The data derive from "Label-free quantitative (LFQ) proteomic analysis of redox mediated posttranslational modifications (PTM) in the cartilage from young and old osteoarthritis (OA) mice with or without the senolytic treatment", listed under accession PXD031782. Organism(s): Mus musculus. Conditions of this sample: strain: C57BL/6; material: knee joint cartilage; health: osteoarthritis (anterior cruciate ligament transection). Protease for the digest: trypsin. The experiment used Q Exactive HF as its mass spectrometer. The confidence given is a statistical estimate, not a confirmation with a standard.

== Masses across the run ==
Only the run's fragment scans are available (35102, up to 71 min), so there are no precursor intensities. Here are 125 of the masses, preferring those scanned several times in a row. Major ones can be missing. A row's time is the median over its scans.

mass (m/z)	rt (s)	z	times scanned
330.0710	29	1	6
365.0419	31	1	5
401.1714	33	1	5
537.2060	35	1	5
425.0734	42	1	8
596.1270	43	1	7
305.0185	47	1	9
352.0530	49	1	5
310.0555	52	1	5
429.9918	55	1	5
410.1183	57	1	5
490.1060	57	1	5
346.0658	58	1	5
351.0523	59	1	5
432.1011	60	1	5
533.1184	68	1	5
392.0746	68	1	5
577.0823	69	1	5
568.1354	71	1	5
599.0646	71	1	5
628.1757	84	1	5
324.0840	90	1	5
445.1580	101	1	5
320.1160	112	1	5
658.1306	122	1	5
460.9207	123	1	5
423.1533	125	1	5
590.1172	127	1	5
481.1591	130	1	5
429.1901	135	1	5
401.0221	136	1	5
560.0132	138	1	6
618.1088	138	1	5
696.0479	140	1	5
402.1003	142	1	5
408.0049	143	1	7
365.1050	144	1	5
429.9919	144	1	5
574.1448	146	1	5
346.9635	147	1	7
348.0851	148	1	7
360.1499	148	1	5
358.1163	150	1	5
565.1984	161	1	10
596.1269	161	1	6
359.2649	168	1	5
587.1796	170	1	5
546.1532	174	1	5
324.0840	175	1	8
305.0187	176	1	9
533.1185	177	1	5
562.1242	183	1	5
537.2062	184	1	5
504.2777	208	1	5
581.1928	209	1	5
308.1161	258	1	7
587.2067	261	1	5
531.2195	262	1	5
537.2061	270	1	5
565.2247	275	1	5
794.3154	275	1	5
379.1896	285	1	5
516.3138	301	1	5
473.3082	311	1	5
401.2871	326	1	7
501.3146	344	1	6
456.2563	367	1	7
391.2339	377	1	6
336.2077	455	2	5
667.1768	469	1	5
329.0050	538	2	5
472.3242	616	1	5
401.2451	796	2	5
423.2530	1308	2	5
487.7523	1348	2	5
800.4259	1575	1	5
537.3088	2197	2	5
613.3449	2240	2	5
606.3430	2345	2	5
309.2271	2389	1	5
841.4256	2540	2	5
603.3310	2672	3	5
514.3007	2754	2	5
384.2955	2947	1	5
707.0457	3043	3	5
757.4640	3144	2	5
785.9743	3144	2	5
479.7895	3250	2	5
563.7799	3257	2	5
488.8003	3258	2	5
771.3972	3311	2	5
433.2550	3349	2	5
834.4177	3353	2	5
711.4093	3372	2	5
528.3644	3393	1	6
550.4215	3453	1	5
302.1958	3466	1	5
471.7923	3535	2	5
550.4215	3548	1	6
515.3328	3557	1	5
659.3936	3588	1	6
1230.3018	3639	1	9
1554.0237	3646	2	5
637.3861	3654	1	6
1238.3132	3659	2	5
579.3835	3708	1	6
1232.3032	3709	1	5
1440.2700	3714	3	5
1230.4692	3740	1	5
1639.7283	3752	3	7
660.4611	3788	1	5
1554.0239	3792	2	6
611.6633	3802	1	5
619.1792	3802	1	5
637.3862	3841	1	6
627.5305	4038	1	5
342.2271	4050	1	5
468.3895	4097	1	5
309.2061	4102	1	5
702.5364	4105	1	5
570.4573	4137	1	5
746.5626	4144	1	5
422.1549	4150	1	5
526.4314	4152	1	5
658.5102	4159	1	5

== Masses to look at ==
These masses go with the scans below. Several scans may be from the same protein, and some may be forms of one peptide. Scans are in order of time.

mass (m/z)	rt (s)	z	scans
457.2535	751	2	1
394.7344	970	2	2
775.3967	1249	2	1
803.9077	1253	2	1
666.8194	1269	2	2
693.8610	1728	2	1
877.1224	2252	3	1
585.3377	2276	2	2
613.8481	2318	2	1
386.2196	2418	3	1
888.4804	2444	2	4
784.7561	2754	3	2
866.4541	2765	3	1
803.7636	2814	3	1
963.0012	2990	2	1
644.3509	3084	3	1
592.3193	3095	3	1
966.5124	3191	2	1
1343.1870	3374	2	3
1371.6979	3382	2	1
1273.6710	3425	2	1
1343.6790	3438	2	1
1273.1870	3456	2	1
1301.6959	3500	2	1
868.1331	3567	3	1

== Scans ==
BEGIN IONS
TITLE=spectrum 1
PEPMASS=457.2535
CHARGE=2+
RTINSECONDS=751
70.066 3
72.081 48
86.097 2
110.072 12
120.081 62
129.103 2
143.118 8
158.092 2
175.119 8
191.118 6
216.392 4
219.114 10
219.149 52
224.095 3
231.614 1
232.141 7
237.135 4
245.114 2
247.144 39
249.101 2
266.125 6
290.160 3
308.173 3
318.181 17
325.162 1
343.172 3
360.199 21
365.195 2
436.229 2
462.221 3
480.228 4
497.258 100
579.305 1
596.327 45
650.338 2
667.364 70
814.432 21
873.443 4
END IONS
Candidate peptides:
  VFAVHQGR, 99%
From: Fibronectin (Fn1, P11276)
Peaks accounted for:
72.081	Imm-V
110.072	Imm-H
120.081	Imm-F
158.092	y1-NH3
175.119	y1
191.118	int(FA-CO)
219.114	int(FA)
219.149	a2
232.141	y2
237.135	int(VH)
247.144	b2
266.125	int(HQ)
308.173	int(AVH)
318.181	b3
343.172	y3-NH3
360.199	y3
365.195	int(VHQ)
436.229	int(AVHQ)
480.228	y4-NH3
497.258	y4
579.305	y5-NH3
596.327	y5
650.338	y6-NH3
667.364	y6
814.432	y7

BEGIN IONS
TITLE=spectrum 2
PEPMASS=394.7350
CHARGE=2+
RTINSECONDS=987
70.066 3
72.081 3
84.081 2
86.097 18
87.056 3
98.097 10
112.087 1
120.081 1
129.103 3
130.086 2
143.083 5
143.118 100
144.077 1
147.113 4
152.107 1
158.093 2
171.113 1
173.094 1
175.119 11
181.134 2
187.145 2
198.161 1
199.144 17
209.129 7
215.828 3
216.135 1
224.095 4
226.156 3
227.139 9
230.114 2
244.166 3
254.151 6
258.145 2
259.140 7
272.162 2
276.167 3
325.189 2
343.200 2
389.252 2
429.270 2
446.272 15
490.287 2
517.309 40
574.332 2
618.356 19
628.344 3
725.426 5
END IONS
Candidate peptides:
  (+57.02)-LTAGLTR, 90%
From: Fibronectin (Fn1, P11276)
Peaks accounted for:
86.097	Imm-L/I
112.087	Imm-R-NH3
143.118	a1
158.093	y1-NH3
171.113	b1
173.094	int(TA)
175.119	y1
230.114	int(TAG)
244.166	a2
254.151	b2-H2O
259.140	y2-NH3
272.162	b2
276.167	y2
325.189	b3-H2O
343.200	b3
389.252	y3
446.272	y4
517.309	y5
618.356	y6

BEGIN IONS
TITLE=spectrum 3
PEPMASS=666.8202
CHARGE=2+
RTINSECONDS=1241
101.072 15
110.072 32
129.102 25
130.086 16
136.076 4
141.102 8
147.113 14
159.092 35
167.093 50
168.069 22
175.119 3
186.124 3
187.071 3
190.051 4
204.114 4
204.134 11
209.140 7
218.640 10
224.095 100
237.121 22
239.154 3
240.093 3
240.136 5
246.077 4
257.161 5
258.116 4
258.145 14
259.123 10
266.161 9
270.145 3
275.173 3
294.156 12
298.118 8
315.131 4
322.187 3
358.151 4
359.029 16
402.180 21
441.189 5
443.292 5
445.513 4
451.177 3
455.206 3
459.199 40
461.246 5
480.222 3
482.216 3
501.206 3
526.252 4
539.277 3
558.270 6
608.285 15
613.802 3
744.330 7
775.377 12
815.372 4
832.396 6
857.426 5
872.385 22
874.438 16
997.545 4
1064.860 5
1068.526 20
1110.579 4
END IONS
Candidate peptides:
  TYH(+57.02)VGEQWQK, 70%
From: Fibronectin (Fn1, P11276), if the peptide is right
Peaks accounted for:
101.072	Imm-Q
110.072	Imm-H
129.102	y1-H2O
130.086	y1-NH3
136.076	Imm-Y
147.113	y1
159.092	Imm-W
237.121	a2
257.161	y2-H2O
258.145	y2-NH3
275.173	y2
315.131	int(GEQ)
441.189	b3-H2O
459.199	b3
461.246	y3
480.222	int(H(+57.02)VGE)
501.206	int(GEQW)
526.252	y8-NH3²⁺
558.270	b4
744.330	b6
775.377	y6
857.426	y7-NH3
872.385	b7
874.438	y7
1068.526	y8

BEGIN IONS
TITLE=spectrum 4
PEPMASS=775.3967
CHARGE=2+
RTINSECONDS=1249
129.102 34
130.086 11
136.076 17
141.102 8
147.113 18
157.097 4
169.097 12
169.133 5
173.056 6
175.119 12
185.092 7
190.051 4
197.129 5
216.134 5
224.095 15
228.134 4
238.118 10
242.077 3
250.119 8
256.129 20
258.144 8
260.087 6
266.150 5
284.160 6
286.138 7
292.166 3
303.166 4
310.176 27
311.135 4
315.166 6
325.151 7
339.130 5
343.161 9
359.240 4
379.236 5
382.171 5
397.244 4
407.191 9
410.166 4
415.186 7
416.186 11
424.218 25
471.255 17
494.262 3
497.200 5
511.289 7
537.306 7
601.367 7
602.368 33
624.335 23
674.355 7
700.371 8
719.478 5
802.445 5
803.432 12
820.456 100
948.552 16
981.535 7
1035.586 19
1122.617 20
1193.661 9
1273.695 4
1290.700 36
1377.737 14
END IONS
Candidate peptides:
  GDSPASSKPVSINYK, 99%
From: Fibronectin (Fn1, P11276)
Peaks accounted for:
129.102	y1-H2O
130.086	y1-NH3
136.076	Imm-Y
141.102	int(PA-CO)
147.113	y1
157.097	int(SP-CO)
169.097	int(PA)
169.133	int(PV-CO)
173.056	b2
185.092	int(SP)
197.129	int(PV)
216.134	int(SK)
228.134	int(IN)
238.118	int(SPA-H2O)
242.077	b3-H2O
256.129	int(SPA)
260.087	b3
266.150	int(PVS-H2O)
284.160	int(PVS)
292.166	y2-H2O
303.166	int(SSK)
310.176	y2
315.166	int(SIN)
339.130	b4-H2O
343.161	int(SPAS)
397.244	int(PVSI)
407.191	y3-NH3
410.166	b5-H2O
424.218	y3
471.255	int(PASSK)
497.200	b6-H2O
511.289	int(PVSIN)
537.306	y4
624.335	y5
674.355	int(PVSINY)
802.445	y7-H2O
803.432	y7-NH3
820.456	y7
948.552	y8
1035.586	y9
1122.617	y10
1193.661	y11
1290.700	y12
1377.737	y13

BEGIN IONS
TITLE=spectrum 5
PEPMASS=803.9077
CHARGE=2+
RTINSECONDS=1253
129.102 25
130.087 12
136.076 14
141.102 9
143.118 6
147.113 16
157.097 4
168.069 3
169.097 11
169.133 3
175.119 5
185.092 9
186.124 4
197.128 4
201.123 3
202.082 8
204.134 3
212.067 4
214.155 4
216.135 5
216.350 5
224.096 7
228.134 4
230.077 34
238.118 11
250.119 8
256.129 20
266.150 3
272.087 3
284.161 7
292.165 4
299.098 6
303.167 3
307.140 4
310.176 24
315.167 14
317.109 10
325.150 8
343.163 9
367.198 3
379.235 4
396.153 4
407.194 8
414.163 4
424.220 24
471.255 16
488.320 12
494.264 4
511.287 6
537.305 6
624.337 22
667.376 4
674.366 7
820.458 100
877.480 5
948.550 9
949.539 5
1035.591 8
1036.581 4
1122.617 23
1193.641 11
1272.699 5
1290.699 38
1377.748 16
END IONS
Compared with scan 4, this peptide measures about 57.02 Da heavier. Shared peaks include scan 4's y5, y7, y8, y9, y10, y11, y12 and y13. Shifted by that mass: that scan's b2 to 230.077, b3 to 317.109.
Candidate peptides:
  (+57.02)-GDSPASSKPVSINYK, 75%
From: Fibronectin (Fn1, P11276), if the peptide is right
Peaks accounted for:
129.102	y1-H2O
130.087	y1-NH3
136.076	Imm-Y
141.102	int(PA-CO)
147.113	y1
157.097	int(SP-CO)
169.097	int(PA)
169.133	int(PV-CO)
185.092	int(SP)
197.128	int(PV)
201.123	int(SI)
202.082	a2
212.067	b2-H2O
216.135	int(SK)
228.134	int(IN)
230.077	b2
238.118	int(SPA-H2O)
256.129	int(SPA)
266.150	int(PVS-H2O)
284.161	int(PVS)
292.165	y2-H2O
299.098	b3-H2O
303.167	int(SSK)
310.176	y2
315.167	int(SIN)
317.109	b3
343.163	int(SPAS)
396.153	b4-H2O
407.194	y3-NH3
414.163	b4
424.220	y3
471.255	int(PASSK)
511.287	int(PVSIN)
537.305	y4
624.337	y5
820.458	y7
948.550	y8
1035.591	y9
1122.617	y10
1193.641	y11
1272.699	y12-H2O
1290.699	y12
1377.748	y13

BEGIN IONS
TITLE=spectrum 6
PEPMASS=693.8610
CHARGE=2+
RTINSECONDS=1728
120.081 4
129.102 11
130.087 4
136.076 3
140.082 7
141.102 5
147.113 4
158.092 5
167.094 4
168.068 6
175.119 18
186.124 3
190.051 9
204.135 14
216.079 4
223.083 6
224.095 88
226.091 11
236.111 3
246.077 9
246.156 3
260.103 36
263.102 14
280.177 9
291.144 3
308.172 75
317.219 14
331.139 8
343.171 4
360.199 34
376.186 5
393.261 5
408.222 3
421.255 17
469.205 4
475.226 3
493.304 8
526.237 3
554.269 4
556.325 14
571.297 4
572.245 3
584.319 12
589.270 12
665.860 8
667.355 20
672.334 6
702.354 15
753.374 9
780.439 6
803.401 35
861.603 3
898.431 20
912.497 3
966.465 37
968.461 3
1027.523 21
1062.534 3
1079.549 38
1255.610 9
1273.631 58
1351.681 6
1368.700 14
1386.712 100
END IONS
Candidate peptides:
  IH(+57.02)LYTLNDNAR, 55%
  (+57.02)-IHLYTLNDNAR, 30%
The peaks do not settle the modification site.
From: Fibronectin (Fn1, P11276)
Peaks accounted for (top candidate):
136.076	Imm-Y
158.092	y1-NH3
175.119	y1
246.156	y2
280.177	a2
308.172	b2
343.171	y3-NH3
360.199	y3
393.261	a3
421.255	b3
475.226	y4
556.325	a4
572.245	y5-NH3
584.319	b4
589.270	y5
667.355	b5-H2O
702.354	y6
780.439	b6-H2O
803.401	y7
912.497	b7
966.465	y8
1027.523	b8
1079.549	y9
1255.610	y10-H2O
1273.631	y10
1386.712	parent

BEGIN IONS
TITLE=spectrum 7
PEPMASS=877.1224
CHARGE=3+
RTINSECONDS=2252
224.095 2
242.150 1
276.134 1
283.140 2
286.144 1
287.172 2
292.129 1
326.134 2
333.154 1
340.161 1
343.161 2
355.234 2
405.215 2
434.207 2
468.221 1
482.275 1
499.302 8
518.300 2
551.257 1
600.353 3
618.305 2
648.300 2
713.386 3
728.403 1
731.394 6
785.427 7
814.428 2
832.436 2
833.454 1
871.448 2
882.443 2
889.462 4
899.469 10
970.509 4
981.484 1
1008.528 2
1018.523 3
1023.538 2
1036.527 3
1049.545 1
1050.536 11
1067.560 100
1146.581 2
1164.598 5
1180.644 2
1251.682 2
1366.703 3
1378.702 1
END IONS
Candidate peptides:
  (+57.02)-TKTETITGFQVDAIPANGQTPVQR, 75%
From: Fibronectin (Fn1, P11276), if the peptide is right
Peaks accounted for:
276.134	int(FQ)
283.140	int(PAN)
287.172	b2
333.154	int(GFQ)
340.161	int(PANG)
343.161	int(QVD)
434.207	int(TGFQ)
468.221	int(PANGQ)
482.275	y4-NH3
499.302	y4
600.353	y5
618.305	b5
713.386	b6-H2O
728.403	y6
731.394	b6
785.427	y7
814.428	b7-H2O
832.436	b7
871.448	parent-NH3³⁺
882.443	y8-NH3
889.462	b8
899.469	y8
970.509	y9
1018.523	b9-H2O
1036.527	b9
1049.545	y10-H2O
1050.536	y10-NH3
1067.560	y10
1146.581	b10-H2O
1164.598	b10
1180.644	y11
1251.682	y12
1366.703	y13
1378.702	b12

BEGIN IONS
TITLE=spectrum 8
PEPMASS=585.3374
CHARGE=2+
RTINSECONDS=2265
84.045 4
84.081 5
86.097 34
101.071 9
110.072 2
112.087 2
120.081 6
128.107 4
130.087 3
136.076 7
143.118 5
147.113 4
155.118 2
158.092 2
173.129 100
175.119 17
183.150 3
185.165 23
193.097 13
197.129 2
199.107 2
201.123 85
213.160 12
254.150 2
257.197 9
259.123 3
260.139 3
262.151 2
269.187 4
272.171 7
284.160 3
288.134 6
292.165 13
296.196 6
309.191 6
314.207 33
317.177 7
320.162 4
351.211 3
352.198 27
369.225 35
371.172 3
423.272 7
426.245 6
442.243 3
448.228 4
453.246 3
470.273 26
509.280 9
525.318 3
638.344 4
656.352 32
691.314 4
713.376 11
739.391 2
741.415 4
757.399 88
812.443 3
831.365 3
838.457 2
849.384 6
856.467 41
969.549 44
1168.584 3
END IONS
Candidate peptides:
  TVLVTWTPPR, 99%
From: Fibronectin (Fn1, P11276)
Peaks accounted for:
86.097	Imm-L/I
112.087	Imm-R-NH3
158.092	y1-NH3
173.129	a2
175.119	y1
185.165	int(VL-CO)
199.107	int(TP)
201.123	b2
213.160	int(VL)
260.139	int(TW-CO)
272.171	y2
288.134	int(TW)
296.196	b3-H2O
314.207	b3
351.211	y3-H2O
352.198	y3-NH3
369.225	y3
453.246	y4-NH3
470.273	y4
638.344	y5-H2O
656.352	y5
739.391	y6-H2O
757.399	y6
838.457	y7-H2O
856.467	y7
969.549	y8

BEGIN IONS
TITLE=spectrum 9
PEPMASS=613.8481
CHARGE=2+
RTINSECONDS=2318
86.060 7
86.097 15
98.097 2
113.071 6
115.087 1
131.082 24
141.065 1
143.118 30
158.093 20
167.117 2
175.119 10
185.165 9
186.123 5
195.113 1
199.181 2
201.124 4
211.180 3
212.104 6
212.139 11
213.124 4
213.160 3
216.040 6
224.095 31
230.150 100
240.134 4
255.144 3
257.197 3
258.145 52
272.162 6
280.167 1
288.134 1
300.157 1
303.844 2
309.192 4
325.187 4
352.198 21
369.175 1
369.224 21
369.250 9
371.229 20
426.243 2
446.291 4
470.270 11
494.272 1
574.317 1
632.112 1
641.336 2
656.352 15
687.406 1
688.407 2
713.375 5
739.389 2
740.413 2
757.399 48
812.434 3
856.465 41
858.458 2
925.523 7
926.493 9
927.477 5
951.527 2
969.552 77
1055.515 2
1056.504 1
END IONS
Compared with scan 8, this peptide measures about 57.02 Da heavier. The peaks in common include that scan's y1, y3, y4, y5, y6, y7 and y8. Moved by the same mass: that scan's b2 to 258.145, b3 to 371.229.
Candidate peptides:
  (+57.02)-TVLVTWTPPR, 65%
From: Fibronectin (Fn1, P11276), if the peptide is right
Peaks accounted for:
86.097	Imm-L/I
131.082	a1
158.093	y1-NH3
167.117	int(PP-CO)
175.119	y1
185.165	int(VL-CO)
195.113	int(PP)
201.124	int(VT)
213.160	int(VL)
230.150	a2
240.134	b2-H2O
255.144	y2-NH3
258.145	b2
288.134	int(TW)
352.198	y3-NH3
369.224	y3
371.229	b3
470.270	y4
656.352	y5
739.389	y6-H2O
757.399	y6
856.465	y7
969.552	y8

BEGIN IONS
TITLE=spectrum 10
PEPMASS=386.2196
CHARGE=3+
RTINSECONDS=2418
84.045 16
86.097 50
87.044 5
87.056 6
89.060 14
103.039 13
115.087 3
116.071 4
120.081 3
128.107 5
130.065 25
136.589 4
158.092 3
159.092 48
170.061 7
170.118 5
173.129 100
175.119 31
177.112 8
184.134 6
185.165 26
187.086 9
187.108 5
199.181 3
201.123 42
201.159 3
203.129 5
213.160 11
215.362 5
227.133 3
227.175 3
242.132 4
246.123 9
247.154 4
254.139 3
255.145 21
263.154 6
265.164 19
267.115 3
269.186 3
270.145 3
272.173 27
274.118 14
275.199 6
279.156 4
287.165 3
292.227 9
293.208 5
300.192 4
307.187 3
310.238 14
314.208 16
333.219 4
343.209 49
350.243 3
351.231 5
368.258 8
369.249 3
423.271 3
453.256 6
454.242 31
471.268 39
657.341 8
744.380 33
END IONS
Candidate peptides:
  SLLVSWQAPR, 99%
From: Fibronectin (Fn1, P11276)
Peaks accounted for:
84.045	Imm-Q-NH3
86.097	Imm-L/I
136.589	y2²⁺
158.092	y1-NH3
159.092	Imm-W
173.129	a2
175.119	y1
185.165	int(LV-CO)
187.108	int(VS)
199.181	int(LL-CO)
201.123	b2
213.160	int(LV)
227.175	int(LL)
246.123	int(SW-CO)
255.145	y2-NH3
272.173	y2
274.118	int(SW)
300.192	int(LVS)
314.208	b3
343.209	y3
453.256	y4-H2O
454.242	y4-NH3
471.268	y4
657.341	y5
744.380	y6

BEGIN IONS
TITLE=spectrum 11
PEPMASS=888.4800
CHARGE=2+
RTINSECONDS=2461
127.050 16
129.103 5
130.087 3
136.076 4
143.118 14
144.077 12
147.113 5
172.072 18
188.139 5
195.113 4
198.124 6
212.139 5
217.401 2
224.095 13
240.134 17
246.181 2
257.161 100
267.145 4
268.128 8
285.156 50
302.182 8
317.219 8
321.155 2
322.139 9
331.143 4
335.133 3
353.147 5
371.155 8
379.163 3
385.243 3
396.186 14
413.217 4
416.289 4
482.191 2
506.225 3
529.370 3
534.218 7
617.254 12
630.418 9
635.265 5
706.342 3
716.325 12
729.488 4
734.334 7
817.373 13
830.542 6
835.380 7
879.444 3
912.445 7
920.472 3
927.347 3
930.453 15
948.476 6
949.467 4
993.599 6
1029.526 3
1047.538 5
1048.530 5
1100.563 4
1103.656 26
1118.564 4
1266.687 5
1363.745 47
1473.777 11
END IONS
Candidate peptides:
  (+57.02)-NLQPGSEYTVTLVAVK, 85%
From: Fibronectin (Fn1, P11276)
Peaks accounted for:
129.103	y1-H2O
130.087	y1-NH3
136.076	Imm-Y
144.077	a1
147.113	y1
172.072	b1
246.181	y2
257.161	a2
267.145	b2-H2O
268.128	b2-NH3
285.156	b2
317.219	y3
371.155	int(PGSE)
385.243	int(TLVA)
396.186	b3-NH3
413.217	b3
416.289	y4
529.370	y5
534.218	int(PGSEY)
630.418	y6
635.265	int(PGSEYT)
729.488	y7
830.542	y8
993.599	y9
1266.687	y12
1363.745	y13

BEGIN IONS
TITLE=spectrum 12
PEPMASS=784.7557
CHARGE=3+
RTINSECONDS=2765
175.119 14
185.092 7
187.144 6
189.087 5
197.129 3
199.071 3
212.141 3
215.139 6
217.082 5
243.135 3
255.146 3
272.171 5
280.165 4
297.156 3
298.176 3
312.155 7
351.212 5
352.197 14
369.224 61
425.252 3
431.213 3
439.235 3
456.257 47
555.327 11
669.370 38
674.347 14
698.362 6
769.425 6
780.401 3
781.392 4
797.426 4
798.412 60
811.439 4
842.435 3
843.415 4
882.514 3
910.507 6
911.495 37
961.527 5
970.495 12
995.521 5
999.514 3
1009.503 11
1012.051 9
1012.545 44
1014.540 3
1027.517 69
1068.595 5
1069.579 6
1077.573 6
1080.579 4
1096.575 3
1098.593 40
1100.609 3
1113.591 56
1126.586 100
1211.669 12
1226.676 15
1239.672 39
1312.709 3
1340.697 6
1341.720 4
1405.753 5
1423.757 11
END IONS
Candidate peptides:
  DTLTSRPAQGVITTLENVSPPR, 99%
From: Fibronectin (Fn1, P11276)
Peaks accounted for:
175.119	y1
185.092	int(SP)
187.144	int(TL-CO)
189.087	a2
197.129	int(TL-H2O)
199.071	b2-H2O
215.139	int(TL)
217.082	b2
243.135	int(LE)
255.146	y2-NH3
272.171	y2
297.156	int(PAQ)
312.155	b3-H2O
351.212	y3-H2O
352.197	y3-NH3
369.224	y3
431.213	b4
439.235	y4-NH3
456.257	y4
555.327	y5
669.370	y6
674.347	b6
780.401	y7-H2O
798.412	y7
842.435	b8
911.495	y8
961.527	y18²⁺
970.495	b9
995.521	y9-NH3
1009.503	b10-H2O
1012.051	y19²⁺
1012.545	y9
1027.517	b10
1068.595	y20²⁺
1080.579	b21-H2O²⁺
1098.593	a11
1113.591	y10
1126.586	b11
1211.669	a12
1226.676	y11
1239.672	b12
1423.757	b14-H2O

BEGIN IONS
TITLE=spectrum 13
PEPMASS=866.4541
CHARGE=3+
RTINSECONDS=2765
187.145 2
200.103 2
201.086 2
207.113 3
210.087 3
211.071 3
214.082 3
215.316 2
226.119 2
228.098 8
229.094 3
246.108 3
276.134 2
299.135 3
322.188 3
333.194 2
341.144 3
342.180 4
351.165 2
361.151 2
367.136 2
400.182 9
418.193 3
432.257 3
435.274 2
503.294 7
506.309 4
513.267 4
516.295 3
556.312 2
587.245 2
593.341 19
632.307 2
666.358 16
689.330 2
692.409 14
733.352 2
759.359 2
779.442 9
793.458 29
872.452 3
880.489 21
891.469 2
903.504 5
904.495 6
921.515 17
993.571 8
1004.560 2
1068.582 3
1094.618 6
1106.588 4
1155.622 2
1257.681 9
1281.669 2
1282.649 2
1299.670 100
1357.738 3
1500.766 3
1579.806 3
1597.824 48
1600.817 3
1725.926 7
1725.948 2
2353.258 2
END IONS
Candidate peptides:
  (+57.02)-STATINNIKPGADYTITLYAVTGR, 75%
From: Fibronectin (Fn1, P11276), if the peptide is right
Peaks accounted for:
226.119	int(PGA)
228.098	b2-H2O
246.108	b2
299.135	b3-H2O
333.194	y3
341.144	int(PGAD)
342.180	int(INN)
400.182	b4-H2O
418.193	b4
432.257	y4
503.294	y5
513.267	b5-H2O
666.358	y6
759.359	b7
779.442	y7
872.452	b8
880.489	y8
993.571	y9
1094.618	y10
1257.681	y11
1500.766	y14
1579.806	y15-H2O
1597.824	y15
1725.926	y16

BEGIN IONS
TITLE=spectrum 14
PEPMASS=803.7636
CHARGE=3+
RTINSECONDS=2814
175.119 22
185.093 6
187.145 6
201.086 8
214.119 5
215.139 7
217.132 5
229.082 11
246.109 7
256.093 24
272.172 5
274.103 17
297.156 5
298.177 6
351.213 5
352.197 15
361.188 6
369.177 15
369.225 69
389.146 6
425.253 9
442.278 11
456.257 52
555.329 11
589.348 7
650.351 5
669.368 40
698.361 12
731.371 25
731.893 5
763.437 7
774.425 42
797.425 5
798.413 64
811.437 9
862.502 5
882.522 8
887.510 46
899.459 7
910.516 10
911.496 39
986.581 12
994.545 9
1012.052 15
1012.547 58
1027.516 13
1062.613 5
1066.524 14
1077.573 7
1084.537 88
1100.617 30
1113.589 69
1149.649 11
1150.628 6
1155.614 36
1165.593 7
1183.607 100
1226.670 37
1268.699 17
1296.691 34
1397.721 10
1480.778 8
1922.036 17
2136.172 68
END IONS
Against scan 12, this peptide measures about 57.02 Da heavier. Recurring here: that scan's y5, y6, y7, y8, y9, y10, y11 and y19²⁺. Shifted by that mass: that scan's b2 to 274.103, b6 to 731.371, b8 to 899.459, b9 to 1027.516, b10 to 1084.537.
Candidate peptides:
  (+57.02)-DTLTSRPAQGVITTLENVSPPR, 55%
  D(+57.02)TLTSRPAQGVITTLENVSPPR, 10%
The peaks do not settle the modification site.
From: Fibronectin (Fn1, P11276), if the peptide is right
Peaks accounted for (top candidate):
175.119	y1
185.093	int(SP)
187.145	int(TL-CO)
214.119	int(NV)
215.139	int(TL)
246.109	a2
256.093	b2-H2O
272.172	y2
274.103	b2
297.156	int(PAQ)
351.213	y3-H2O
352.197	y3-NH3
369.177	b3-H2O
369.225	y3
456.257	y4
555.329	y5
669.368	y6
731.371	b6
797.425	b15-H2O²⁺
798.413	y7
899.459	b8
911.496	y8
1012.052	y19²⁺
1012.547	y9
1027.516	b9
1066.524	b10-H2O
1084.537	b10
1113.589	y10
1155.614	a11
1165.593	b11-H2O
1183.607	b11
1226.670	y11
1268.699	a12
1296.691	b12
1480.778	b14-H2O
1922.036	y18
2136.172	y20

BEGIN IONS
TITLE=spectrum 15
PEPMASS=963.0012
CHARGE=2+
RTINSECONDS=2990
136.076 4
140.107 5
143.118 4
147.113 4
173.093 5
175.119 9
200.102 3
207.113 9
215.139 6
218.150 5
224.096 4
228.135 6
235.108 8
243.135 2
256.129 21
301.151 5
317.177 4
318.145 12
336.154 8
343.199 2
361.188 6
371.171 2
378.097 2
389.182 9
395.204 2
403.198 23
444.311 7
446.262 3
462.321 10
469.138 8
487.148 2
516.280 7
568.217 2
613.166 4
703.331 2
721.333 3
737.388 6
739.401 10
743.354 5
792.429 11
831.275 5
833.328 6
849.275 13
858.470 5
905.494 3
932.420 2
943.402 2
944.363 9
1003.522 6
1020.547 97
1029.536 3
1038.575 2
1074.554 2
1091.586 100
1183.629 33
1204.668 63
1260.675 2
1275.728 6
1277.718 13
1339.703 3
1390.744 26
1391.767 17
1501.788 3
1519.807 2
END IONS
Candidate peptides:
  SFTAQWIAPSVQLTGYR, 99%
From: Fibronectin (Fn1, P11276)
Peaks accounted for:
136.076	Imm-Y
173.093	int(TA)
175.119	y1
200.102	int(AQ)
207.113	a2
215.139	int(LT)
228.135	int(VQ)
235.108	b2
256.129	int(APS)
301.151	int(TAQ)
318.145	b3-H2O
336.154	b3
343.199	int(QLT)
389.182	b4-H2O
395.204	y3
721.333	b6
737.388	y6
905.494	y8-H2O
1003.522	y9-NH3
1020.547	y9
1074.554	y10-NH3
1091.586	y10
1204.668	y11
1390.744	y12
1501.788	y13-NH3

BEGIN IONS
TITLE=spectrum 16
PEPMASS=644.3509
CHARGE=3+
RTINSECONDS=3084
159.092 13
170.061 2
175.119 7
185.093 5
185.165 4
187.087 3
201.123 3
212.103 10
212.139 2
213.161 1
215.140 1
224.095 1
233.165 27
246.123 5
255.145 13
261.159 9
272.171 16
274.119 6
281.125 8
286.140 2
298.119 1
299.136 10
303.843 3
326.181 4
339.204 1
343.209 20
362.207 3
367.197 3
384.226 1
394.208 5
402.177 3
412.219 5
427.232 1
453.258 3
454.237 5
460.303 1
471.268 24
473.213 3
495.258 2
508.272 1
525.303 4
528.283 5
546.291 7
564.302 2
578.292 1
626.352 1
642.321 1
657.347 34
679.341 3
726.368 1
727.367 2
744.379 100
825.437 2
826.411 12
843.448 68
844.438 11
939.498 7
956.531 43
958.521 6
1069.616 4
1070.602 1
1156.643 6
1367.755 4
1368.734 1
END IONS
Against scan 10, this peptide measures about 774.39 Da heavier. Recurring here: scan 10's y1, y2, y3, y4, y5 and y6.
Candidate peptides:
  FLTTTPNSLLVSWQAPR, 99%
From: Fibronectin (Fn1, P11276)
Peaks accounted for:
159.092	Imm-W
175.119	y1
185.165	int(LV-CO)
201.123	int(SL)
212.103	int(PN)
213.161	int(LV)
215.140	int(LT)
233.165	a2
246.123	int(SW-CO)
255.145	y2-NH3
261.159	b2
272.171	y2
274.119	int(SW)
281.125	int(PNS-H2O)
299.136	int(PNS)
326.181	y3-NH3
343.209	y3
362.207	b3
402.177	int(SWQ)
412.219	int(PNSL)
453.258	y4-H2O
454.237	y4-NH3
471.268	y4
473.213	int(SWQA)
525.303	int(PNSLL)
546.291	b5-H2O
564.302	b5
657.347	y5
726.368	y6-H2O
744.379	y6
825.437	y7-H2O
843.448	y7
939.498	y8-NH3
956.531	y8
1069.616	y9
1156.643	y10

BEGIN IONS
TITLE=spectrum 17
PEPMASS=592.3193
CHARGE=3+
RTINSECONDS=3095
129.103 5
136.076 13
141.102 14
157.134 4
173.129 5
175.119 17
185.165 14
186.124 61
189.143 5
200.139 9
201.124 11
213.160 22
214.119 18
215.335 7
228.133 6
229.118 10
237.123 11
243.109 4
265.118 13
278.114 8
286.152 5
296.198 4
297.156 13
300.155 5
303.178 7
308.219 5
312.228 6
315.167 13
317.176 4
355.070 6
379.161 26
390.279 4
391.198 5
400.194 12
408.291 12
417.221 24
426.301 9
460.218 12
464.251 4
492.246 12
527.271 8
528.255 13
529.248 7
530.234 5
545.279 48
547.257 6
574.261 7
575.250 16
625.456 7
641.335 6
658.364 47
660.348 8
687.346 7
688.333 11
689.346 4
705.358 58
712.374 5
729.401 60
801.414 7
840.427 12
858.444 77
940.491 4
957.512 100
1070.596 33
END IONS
Candidate peptides:
  (+57.02)-GVTYNIIVEALQNQR, 45%
From: Fibronectin (Fn1, P11276), if the peptide is right
Peaks accounted for:
136.076	Imm-Y
173.129	int(VT-CO)
175.119	y1
185.165	int(IV-CO)
186.124	a2
200.139	int(NI-CO)
201.124	int(VT)
213.160	int(IV)
214.119	b2
228.133	int(NI)
229.118	int(VE)
237.123	int(TY-CO)
243.109	int(QN)
265.118	int(TY)
278.114	int(YN)
286.152	y2-NH3
297.156	b3-H2O
300.155	int(VEA)
303.178	y2
315.167	b3
379.161	int(TYN)
391.198	int(YNI)
400.194	y3-NH3
417.221	y3
460.218	b4-H2O
492.246	int(TYNI)
527.271	y4-H2O
528.255	y4-NH3
545.279	y4
574.261	b5-H2O
575.250	b5-NH3
641.335	y5-NH3
658.364	y5
687.346	b6-H2O
688.333	b6-NH3
705.358	b6
712.374	y6-NH3
729.401	y6
801.414	b7-NH3
840.427	y7-H2O
858.444	y7
940.491	y8-NH3
957.512	y8
1070.596	y9

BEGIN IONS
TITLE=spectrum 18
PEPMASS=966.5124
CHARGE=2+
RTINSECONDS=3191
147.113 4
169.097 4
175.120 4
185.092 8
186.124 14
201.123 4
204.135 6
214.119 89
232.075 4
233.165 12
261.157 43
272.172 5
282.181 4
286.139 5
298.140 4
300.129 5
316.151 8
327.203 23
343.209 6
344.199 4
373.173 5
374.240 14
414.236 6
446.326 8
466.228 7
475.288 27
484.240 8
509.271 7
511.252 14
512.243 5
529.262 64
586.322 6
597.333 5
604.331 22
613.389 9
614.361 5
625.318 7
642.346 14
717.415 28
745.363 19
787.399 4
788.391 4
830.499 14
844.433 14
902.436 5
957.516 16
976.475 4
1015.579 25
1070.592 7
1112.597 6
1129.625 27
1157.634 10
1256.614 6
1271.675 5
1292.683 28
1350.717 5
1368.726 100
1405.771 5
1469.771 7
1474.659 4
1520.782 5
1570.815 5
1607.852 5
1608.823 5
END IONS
Compared with scan 16, this peptide measures about 0.98 Da heavier. The peaks in common include that scan's b2, y1, y2 and y3. Shifted by that mass: scan 16's y6 to 745.363, y7 to 844.433, y8 to 957.516, y9 to 1070.592, y10 to 1157.634.
Candidate peptides:
  FLTTTPNSLLVSWQ(+0.98)APR, 95%
From: Fibronectin (Fn1, P11276)
Peaks accounted for:
175.120	y1
233.165	a2
261.157	b2
272.172	y2
298.140	int(Q(+0.98)AP)
343.209	y3
344.199	b3-H2O
745.363	y6
844.433	y7
957.516	y8
1070.592	y9
1157.634	y10
1271.675	y11
1350.717	y12-H2O
1368.726	y12
1469.771	y13
1570.815	y14

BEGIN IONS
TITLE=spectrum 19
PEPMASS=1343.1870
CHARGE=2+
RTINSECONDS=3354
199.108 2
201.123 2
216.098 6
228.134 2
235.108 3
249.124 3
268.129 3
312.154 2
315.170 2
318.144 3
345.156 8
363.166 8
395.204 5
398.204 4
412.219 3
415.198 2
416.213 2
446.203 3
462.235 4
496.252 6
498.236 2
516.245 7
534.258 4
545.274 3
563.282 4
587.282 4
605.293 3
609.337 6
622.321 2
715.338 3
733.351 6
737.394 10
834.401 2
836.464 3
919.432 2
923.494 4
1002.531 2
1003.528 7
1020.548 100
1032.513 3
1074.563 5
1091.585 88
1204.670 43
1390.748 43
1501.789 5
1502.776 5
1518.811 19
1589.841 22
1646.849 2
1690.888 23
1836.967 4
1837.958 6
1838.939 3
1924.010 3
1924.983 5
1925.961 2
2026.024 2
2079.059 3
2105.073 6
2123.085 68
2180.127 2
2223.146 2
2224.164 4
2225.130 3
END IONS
Against scan 15, this peptide measures about 760.37 Da heavier. The peaks in common include scan 15's y3, y6, y9, y10, y11 and y12.
Candidate peptides:
  FSQVTPTSFTAQWIAPSVQLTGYR, 99%
From: Fibronectin (Fn1, P11276)
Peaks accounted for:
199.108	int(TP)
201.123	int(VT)
216.098	int(SQ)
228.134	int(QV)
235.108	b2
249.124	int(FT)
345.156	b3-H2O
363.166	b3
395.204	y3
412.219	int(PSVQ)
416.213	int(SQVT)
462.235	b4
496.252	y4
534.258	int(PTSFT)
545.274	b5-H2O
563.282	b5
605.293	int(PTSFTA)
609.337	y5
737.394	y6
836.464	y7
923.494	y8
1002.531	y9-H2O
1003.528	y9-NH3
1020.548	y9
1074.563	y10-NH3
1091.585	y10
1204.670	y11
1390.748	y12
1501.789	y13-NH3
1518.811	y13
1589.841	y14
1690.888	y15
1837.958	y16
1924.983	y17
2026.024	y18
2105.073	y19-H2O
2123.085	y19

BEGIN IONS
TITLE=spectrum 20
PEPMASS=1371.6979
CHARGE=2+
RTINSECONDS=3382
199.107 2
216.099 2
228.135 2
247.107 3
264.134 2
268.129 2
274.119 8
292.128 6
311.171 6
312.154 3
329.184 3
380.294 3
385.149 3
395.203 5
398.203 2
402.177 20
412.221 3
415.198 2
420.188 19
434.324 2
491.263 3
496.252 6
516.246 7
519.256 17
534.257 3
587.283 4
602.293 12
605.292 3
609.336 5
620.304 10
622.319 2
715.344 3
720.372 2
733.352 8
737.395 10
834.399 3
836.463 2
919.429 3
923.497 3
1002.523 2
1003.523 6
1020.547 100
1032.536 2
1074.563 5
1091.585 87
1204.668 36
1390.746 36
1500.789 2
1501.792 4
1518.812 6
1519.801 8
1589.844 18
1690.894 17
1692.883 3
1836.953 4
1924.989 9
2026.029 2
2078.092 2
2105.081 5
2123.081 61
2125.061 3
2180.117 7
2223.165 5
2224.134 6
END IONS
Against scan 19, the neutral mass is about 57.02 Da heavier. Shared peaks include that scan's y11, y12, y13, y14, y15, y17, y18 and y19. Shifted by that mass: scan 19's b2 to 292.128, b3 to 420.188, b4 to 519.256, b5 to 620.304.
Candidate peptides:
  (+57.02)-FSQVTPTSFTAQWIAPSVQLTGYR, 75%
From: Fibronectin (Fn1, P11276), if the peptide is right
Peaks accounted for:
199.107	int(TP)
216.099	int(SQ)
228.135	int(QV)
264.134	a2
274.119	b2-H2O
292.128	b2
311.171	int(QVT-H2O)
329.184	int(QVT)
395.203	y3
402.177	b3-H2O
412.221	int(PSVQ)
420.188	b3
491.263	a4
496.252	y4
519.256	b4
534.257	int(PTSFT)
602.293	b5-H2O
605.292	int(PTSFTA)
609.336	y5
620.304	b5
720.372	y6-NH3
737.395	y6
836.463	y7
923.497	y8
1003.523	y9-NH3
1020.547	y9
1074.563	y10-NH3
1091.585	y10
1204.668	y11
1390.746	y12
1500.789	y13-H2O
1501.792	y13-NH3
1518.812	y13
1589.844	y14
1690.894	y15
1924.989	y17
2026.029	y18
2105.081	y19-H2O
2123.081	y19
2224.134	y20

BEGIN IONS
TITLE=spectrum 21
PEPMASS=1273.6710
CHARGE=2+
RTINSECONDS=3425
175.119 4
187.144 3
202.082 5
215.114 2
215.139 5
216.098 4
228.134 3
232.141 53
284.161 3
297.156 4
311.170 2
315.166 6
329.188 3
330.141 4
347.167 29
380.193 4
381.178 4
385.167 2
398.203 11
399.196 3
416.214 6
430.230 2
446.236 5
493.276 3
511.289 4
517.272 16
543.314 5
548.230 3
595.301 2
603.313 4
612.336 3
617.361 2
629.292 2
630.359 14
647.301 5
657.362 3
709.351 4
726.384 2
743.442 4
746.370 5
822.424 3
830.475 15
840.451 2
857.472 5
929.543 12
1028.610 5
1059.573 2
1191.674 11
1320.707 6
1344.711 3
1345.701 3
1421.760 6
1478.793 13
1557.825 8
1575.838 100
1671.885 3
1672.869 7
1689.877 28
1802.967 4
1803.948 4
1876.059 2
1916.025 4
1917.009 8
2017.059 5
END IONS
Candidate peptides:
  NSITLTNLNPGTEYVVSIIAVN(+0.98)GR, 99%
From: Fibronectin (Fn1, P11276)
Peaks accounted for:
175.119	y1
187.144	int(IT-CO)
202.082	b2
215.114	y2-NH3
215.139	int(IT)
216.098	int(TN)
228.134	int(NL)
232.141	y2
297.156	b3-H2O
315.166	b3
330.141	y3-NH3
347.167	y3
398.203	b4-H2O
416.214	b4
430.230	int(TLTN)
446.236	y4
511.289	b5-H2O
517.272	y5
612.336	b6-H2O
630.359	y6
647.301	int(PGTEYV)
726.384	b7-H2O
743.442	y7
830.475	y8
840.451	b8-NH3
857.472	b8
929.543	y9
1028.610	y10
1191.674	y11
1320.707	y12
1421.760	y13
1478.793	y14
1557.825	y15-H2O
1575.838	y15
1671.885	y16-H2O
1672.869	y16-NH3
1689.877	y16
1802.967	y17
1917.009	b18

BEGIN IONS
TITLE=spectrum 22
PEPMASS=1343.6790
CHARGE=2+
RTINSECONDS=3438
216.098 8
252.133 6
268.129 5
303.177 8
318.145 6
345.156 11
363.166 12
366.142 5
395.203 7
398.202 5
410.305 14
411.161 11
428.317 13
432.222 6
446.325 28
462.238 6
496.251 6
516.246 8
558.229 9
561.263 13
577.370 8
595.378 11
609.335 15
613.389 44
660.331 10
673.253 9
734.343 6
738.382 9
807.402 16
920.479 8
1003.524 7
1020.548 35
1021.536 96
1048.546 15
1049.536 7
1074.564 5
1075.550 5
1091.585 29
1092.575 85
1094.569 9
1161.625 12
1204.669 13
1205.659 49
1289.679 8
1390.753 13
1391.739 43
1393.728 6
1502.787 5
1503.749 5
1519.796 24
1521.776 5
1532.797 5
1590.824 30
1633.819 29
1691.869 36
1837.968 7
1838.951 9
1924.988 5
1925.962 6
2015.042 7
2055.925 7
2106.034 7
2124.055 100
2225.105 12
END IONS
Against scan 19, this peptide measures about 0.98 Da heavier. The peaks in common include that scan's b3, b4, y3, y4 and y5. Moved by the same mass: that scan's y6 to 738.382, y9 to 1021.536, y10 to 1092.575, y11 to 1205.659, y12 to 1391.739.
Candidate peptides:
  FSQVTPTSFTAQWIAPSVQ(+0.98)LTGYR, 95%
From: Fibronectin (Fn1, P11276)
Peaks accounted for:
216.098	int(SQ)
345.156	b3-H2O
363.166	b3
395.203	y3
462.238	b4
496.251	y4
609.335	y5
660.331	b6
738.382	y6
1003.524	y9-H2O
1021.536	y9
1074.564	y10-H2O
1075.550	y10-NH3
1092.575	y10
1205.659	y11
1391.739	y12
1502.787	y13-NH3
1519.796	y13
1590.824	y14
1691.869	y15
1838.951	y16
1925.962	y17
2106.034	y19-H2O
2124.055	y19
2225.105	y20

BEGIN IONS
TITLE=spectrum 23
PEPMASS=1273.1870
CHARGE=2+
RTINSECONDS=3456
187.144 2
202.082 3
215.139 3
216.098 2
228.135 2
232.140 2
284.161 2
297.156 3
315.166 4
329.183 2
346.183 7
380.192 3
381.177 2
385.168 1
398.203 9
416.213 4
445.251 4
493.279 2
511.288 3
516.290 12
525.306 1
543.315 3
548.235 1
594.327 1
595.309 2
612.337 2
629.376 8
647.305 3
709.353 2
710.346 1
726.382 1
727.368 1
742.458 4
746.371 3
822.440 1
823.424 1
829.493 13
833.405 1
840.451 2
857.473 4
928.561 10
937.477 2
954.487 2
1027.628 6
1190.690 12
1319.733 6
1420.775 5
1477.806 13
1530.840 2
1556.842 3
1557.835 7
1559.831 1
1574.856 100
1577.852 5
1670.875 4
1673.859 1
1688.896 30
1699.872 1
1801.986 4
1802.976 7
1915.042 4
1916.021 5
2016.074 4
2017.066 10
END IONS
Compared with scan 21, this peptide measures about 0.97 Da lighter. Shared peaks include scan 21's b2, b3, b4, b8 and y2. Shifted by that mass: that scan's y6 to 629.376, y7 to 742.458, y8 to 829.493, y9 to 928.561, y10 to 1027.628.
Candidate peptides:
  NSITLTNLNPGTEYVVSIIAVNGR, 99%
From: Fibronectin (Fn1, P11276)
Peaks accounted for:
187.144	int(IT-CO)
202.082	b2
215.139	int(IT)
216.098	int(TN)
228.135	int(NL)
232.140	y2
297.156	b3-H2O
315.166	b3
329.183	int(LTN)
346.183	y3
398.203	b4-H2O
416.213	b4
445.251	y4
511.288	b5-H2O
516.290	y5
548.235	int(PGTEY)
612.337	b6-H2O
629.376	y6
647.305	int(PGTEYV)
726.382	b7-H2O
727.368	b7-NH3
742.458	y7
829.493	y8
840.451	b8-NH3
857.473	b8
928.561	y9
954.487	b9-NH3
1027.628	y10
1190.690	y11
1319.733	y12
1420.775	y13
1477.806	y14
1556.842	y15-H2O
1557.835	y15-NH3
1574.856	y15
1670.875	y16-H2O
1688.896	y16
1699.872	b16-NH3
1801.986	y17
1802.976	y17 iso1
1916.021	y18
2017.066	y19

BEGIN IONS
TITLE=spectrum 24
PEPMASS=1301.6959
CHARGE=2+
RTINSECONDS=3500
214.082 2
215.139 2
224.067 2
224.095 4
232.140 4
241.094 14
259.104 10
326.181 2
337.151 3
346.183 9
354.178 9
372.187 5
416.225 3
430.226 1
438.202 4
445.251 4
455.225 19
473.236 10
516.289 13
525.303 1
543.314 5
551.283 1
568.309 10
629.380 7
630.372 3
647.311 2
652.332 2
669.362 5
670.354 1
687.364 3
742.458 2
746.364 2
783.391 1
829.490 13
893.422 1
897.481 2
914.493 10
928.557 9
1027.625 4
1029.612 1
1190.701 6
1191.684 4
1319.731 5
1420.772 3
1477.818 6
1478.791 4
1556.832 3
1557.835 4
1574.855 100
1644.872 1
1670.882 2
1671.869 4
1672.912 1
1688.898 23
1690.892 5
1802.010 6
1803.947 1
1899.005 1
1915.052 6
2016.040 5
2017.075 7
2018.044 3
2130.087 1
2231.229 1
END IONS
Against scan 23, the neutral mass is about 57.02 Da heavier. Shared peaks include scan 23's y9, y10, y11, y12, y13, y15, y16 and y19. Moved by the same mass: that scan's b2 to 259.104, b3 to 372.187, b4 to 473.236, b8 to 914.493.
Candidate peptides:
  (+57.02)-NSITLTNLNPGTEYVVSIIAVNGR, 75%
From: Fibronectin (Fn1, P11276), if the peptide is right
Peaks accounted for:
215.139	int(IT)
232.140	y2
241.094	b2-H2O
259.104	b2
346.183	y3
354.178	b3-H2O
372.187	b3
430.226	int(TLTN)
445.251	y4
455.225	b4-H2O
473.236	b4
516.289	y5
568.309	b5-H2O
629.380	y6
669.362	b6-H2O
687.364	b6
742.458	y7
829.490	y8
914.493	b8
928.557	y9
1027.625	y10
1190.701	y11
1319.731	y12
1420.772	y13
1556.832	y15-H2O
1557.835	y15-NH3
1574.855	y15
1670.882	y16-H2O
1671.869	y16-NH3
1688.898	y16
1899.005	y18-NH3
2017.075	y19

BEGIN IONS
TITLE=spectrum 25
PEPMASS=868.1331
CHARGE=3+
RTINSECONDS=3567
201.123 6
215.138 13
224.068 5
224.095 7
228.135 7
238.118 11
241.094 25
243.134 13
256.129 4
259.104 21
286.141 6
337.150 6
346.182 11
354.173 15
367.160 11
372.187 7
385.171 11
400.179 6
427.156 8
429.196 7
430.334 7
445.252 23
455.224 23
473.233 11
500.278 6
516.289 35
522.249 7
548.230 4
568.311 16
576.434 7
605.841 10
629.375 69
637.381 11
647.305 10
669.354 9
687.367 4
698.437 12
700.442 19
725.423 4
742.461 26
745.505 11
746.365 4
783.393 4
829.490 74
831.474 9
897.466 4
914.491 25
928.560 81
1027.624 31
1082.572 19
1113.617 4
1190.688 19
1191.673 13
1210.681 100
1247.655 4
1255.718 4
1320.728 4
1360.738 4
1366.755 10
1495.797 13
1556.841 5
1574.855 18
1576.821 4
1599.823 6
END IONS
Against scan 23, the neutral mass is about 57.02 Da heavier. The peaks in common include scan 23's y5, y6, y7, y8, y9, y10, y11 and y15. Shifted by that mass: scan 23's b2 to 259.104, b3 to 372.187, b4 to 473.233, b8 to 914.491.
Candidate peptides:
  (+57.02)-NSITLTNLNPGTEYVVSIIAVNGR, 70%
From: Fibronectin (Fn1, P11276), if the peptide is right
Peaks accounted for:
201.123	int(SI)
215.138	int(IT)
228.135	int(NL)
238.118	int(PGT-H2O)
241.094	b2-H2O
256.129	int(PGT)
259.104	b2
346.182	y3
354.173	b3-H2O
372.187	b3
385.171	int(PGTE)
445.252	y4
455.224	b4-H2O
473.233	b4
516.289	y5
568.311	b5-H2O
629.375	y6
647.305	int(PGTEYV)
669.354	b6-H2O
687.367	b6
725.423	y7-NH3
742.461	y7
783.393	b7-H2O
829.490	y8
897.466	b8-NH3
914.491	b8
928.560	y9
1027.624	y10
1190.688	y11
1556.841	y15-H2O
1574.855	y15

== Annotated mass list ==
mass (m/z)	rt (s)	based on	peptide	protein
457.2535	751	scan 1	VFAVHQGR	Fn1
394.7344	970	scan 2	(+57.02)-LTAGLTR	Fn1
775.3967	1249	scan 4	GDSPASSKPVSINYK	Fn1
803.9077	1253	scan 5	(+57.02)-GDSPASSKPVSINYK (uncertain)	Fn1, if the peptide is right
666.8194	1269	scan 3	TYH(+57.02)VGEQWQK (uncertain)	Fn1, if the peptide is right
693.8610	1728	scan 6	IH(+57.02)LYTLNDNAR (site uncertain)	Fn1
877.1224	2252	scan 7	(+57.02)-TKTETITGFQVDAIPANGQTPVQR (uncertain)	Fn1, if the peptide is right
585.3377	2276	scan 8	TVLVTWTPPR	Fn1
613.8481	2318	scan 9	(+57.02)-TVLVTWTPPR (uncertain)	Fn1, if the peptide is right
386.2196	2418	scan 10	SLLVSWQAPR	Fn1
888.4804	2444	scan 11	(+57.02)-NLQPGSEYTVTLVAVK	Fn1
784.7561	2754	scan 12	DTLTSRPAQGVITTLENVSPPR	Fn1
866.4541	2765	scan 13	(+57.02)-STATINNIKPGADYTITLYAVTGR (uncertain)	Fn1, if the peptide is right
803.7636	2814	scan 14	(+57.02)-DTLTSRPAQGVITTLENVSPPR (uncertain)	Fn1, if the peptide is right
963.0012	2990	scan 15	SFTAQWIAPSVQLTGYR	Fn1
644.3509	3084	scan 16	FLTTTPNSLLVSWQAPR	Fn1
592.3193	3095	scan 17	(+57.02)-GVTYNIIVEALQNQR (only a guess)	Fn1, if the peptide is right
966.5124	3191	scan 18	FLTTTPNSLLVSWQ(+0.98)APR	Fn1
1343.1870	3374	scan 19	FSQVTPTSFTAQWIAPSVQLTGYR	Fn1
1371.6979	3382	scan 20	(+57.02)-FSQVTPTSFTAQWIAPSVQLTGYR (uncertain)	Fn1, if the peptide is right
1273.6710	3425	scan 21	NSITLTNLNPGTEYVVSIIAVN(+0.98)GR	Fn1
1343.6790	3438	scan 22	FSQVTPTSFTAQWIAPSVQ(+0.98)LTGYR	Fn1
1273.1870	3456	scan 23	NSITLTNLNPGTEYVVSIIAVNGR	Fn1
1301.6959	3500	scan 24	(+57.02)-NSITLTNLNPGTEYVVSIIAVNGR (uncertain)	Fn1, if the peptide is right
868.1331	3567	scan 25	(+57.02)-NSITLTNLNPGTEYVVSIIAVNGR (uncertain)	Fn1, if the peptide is right

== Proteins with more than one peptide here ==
- Scans 1, 2, 4, 6, 8, 10, 11, 12, 15, 16, 18, 19, 21, 22 and 23: 12 peptides of Fibronectin (Fn1, P11276). These scans cover residues 976-983, 1011-1020, 1028-1034, 1054-1069, 1501-1524, 1615-1629, 1820-1843, 1887-1908, 1971-1981 and 2001-2017 of its 2477 residues. Scans 3, 5, 7, 9, 13, 14, 17, 20, 24 and 25 may belong here too.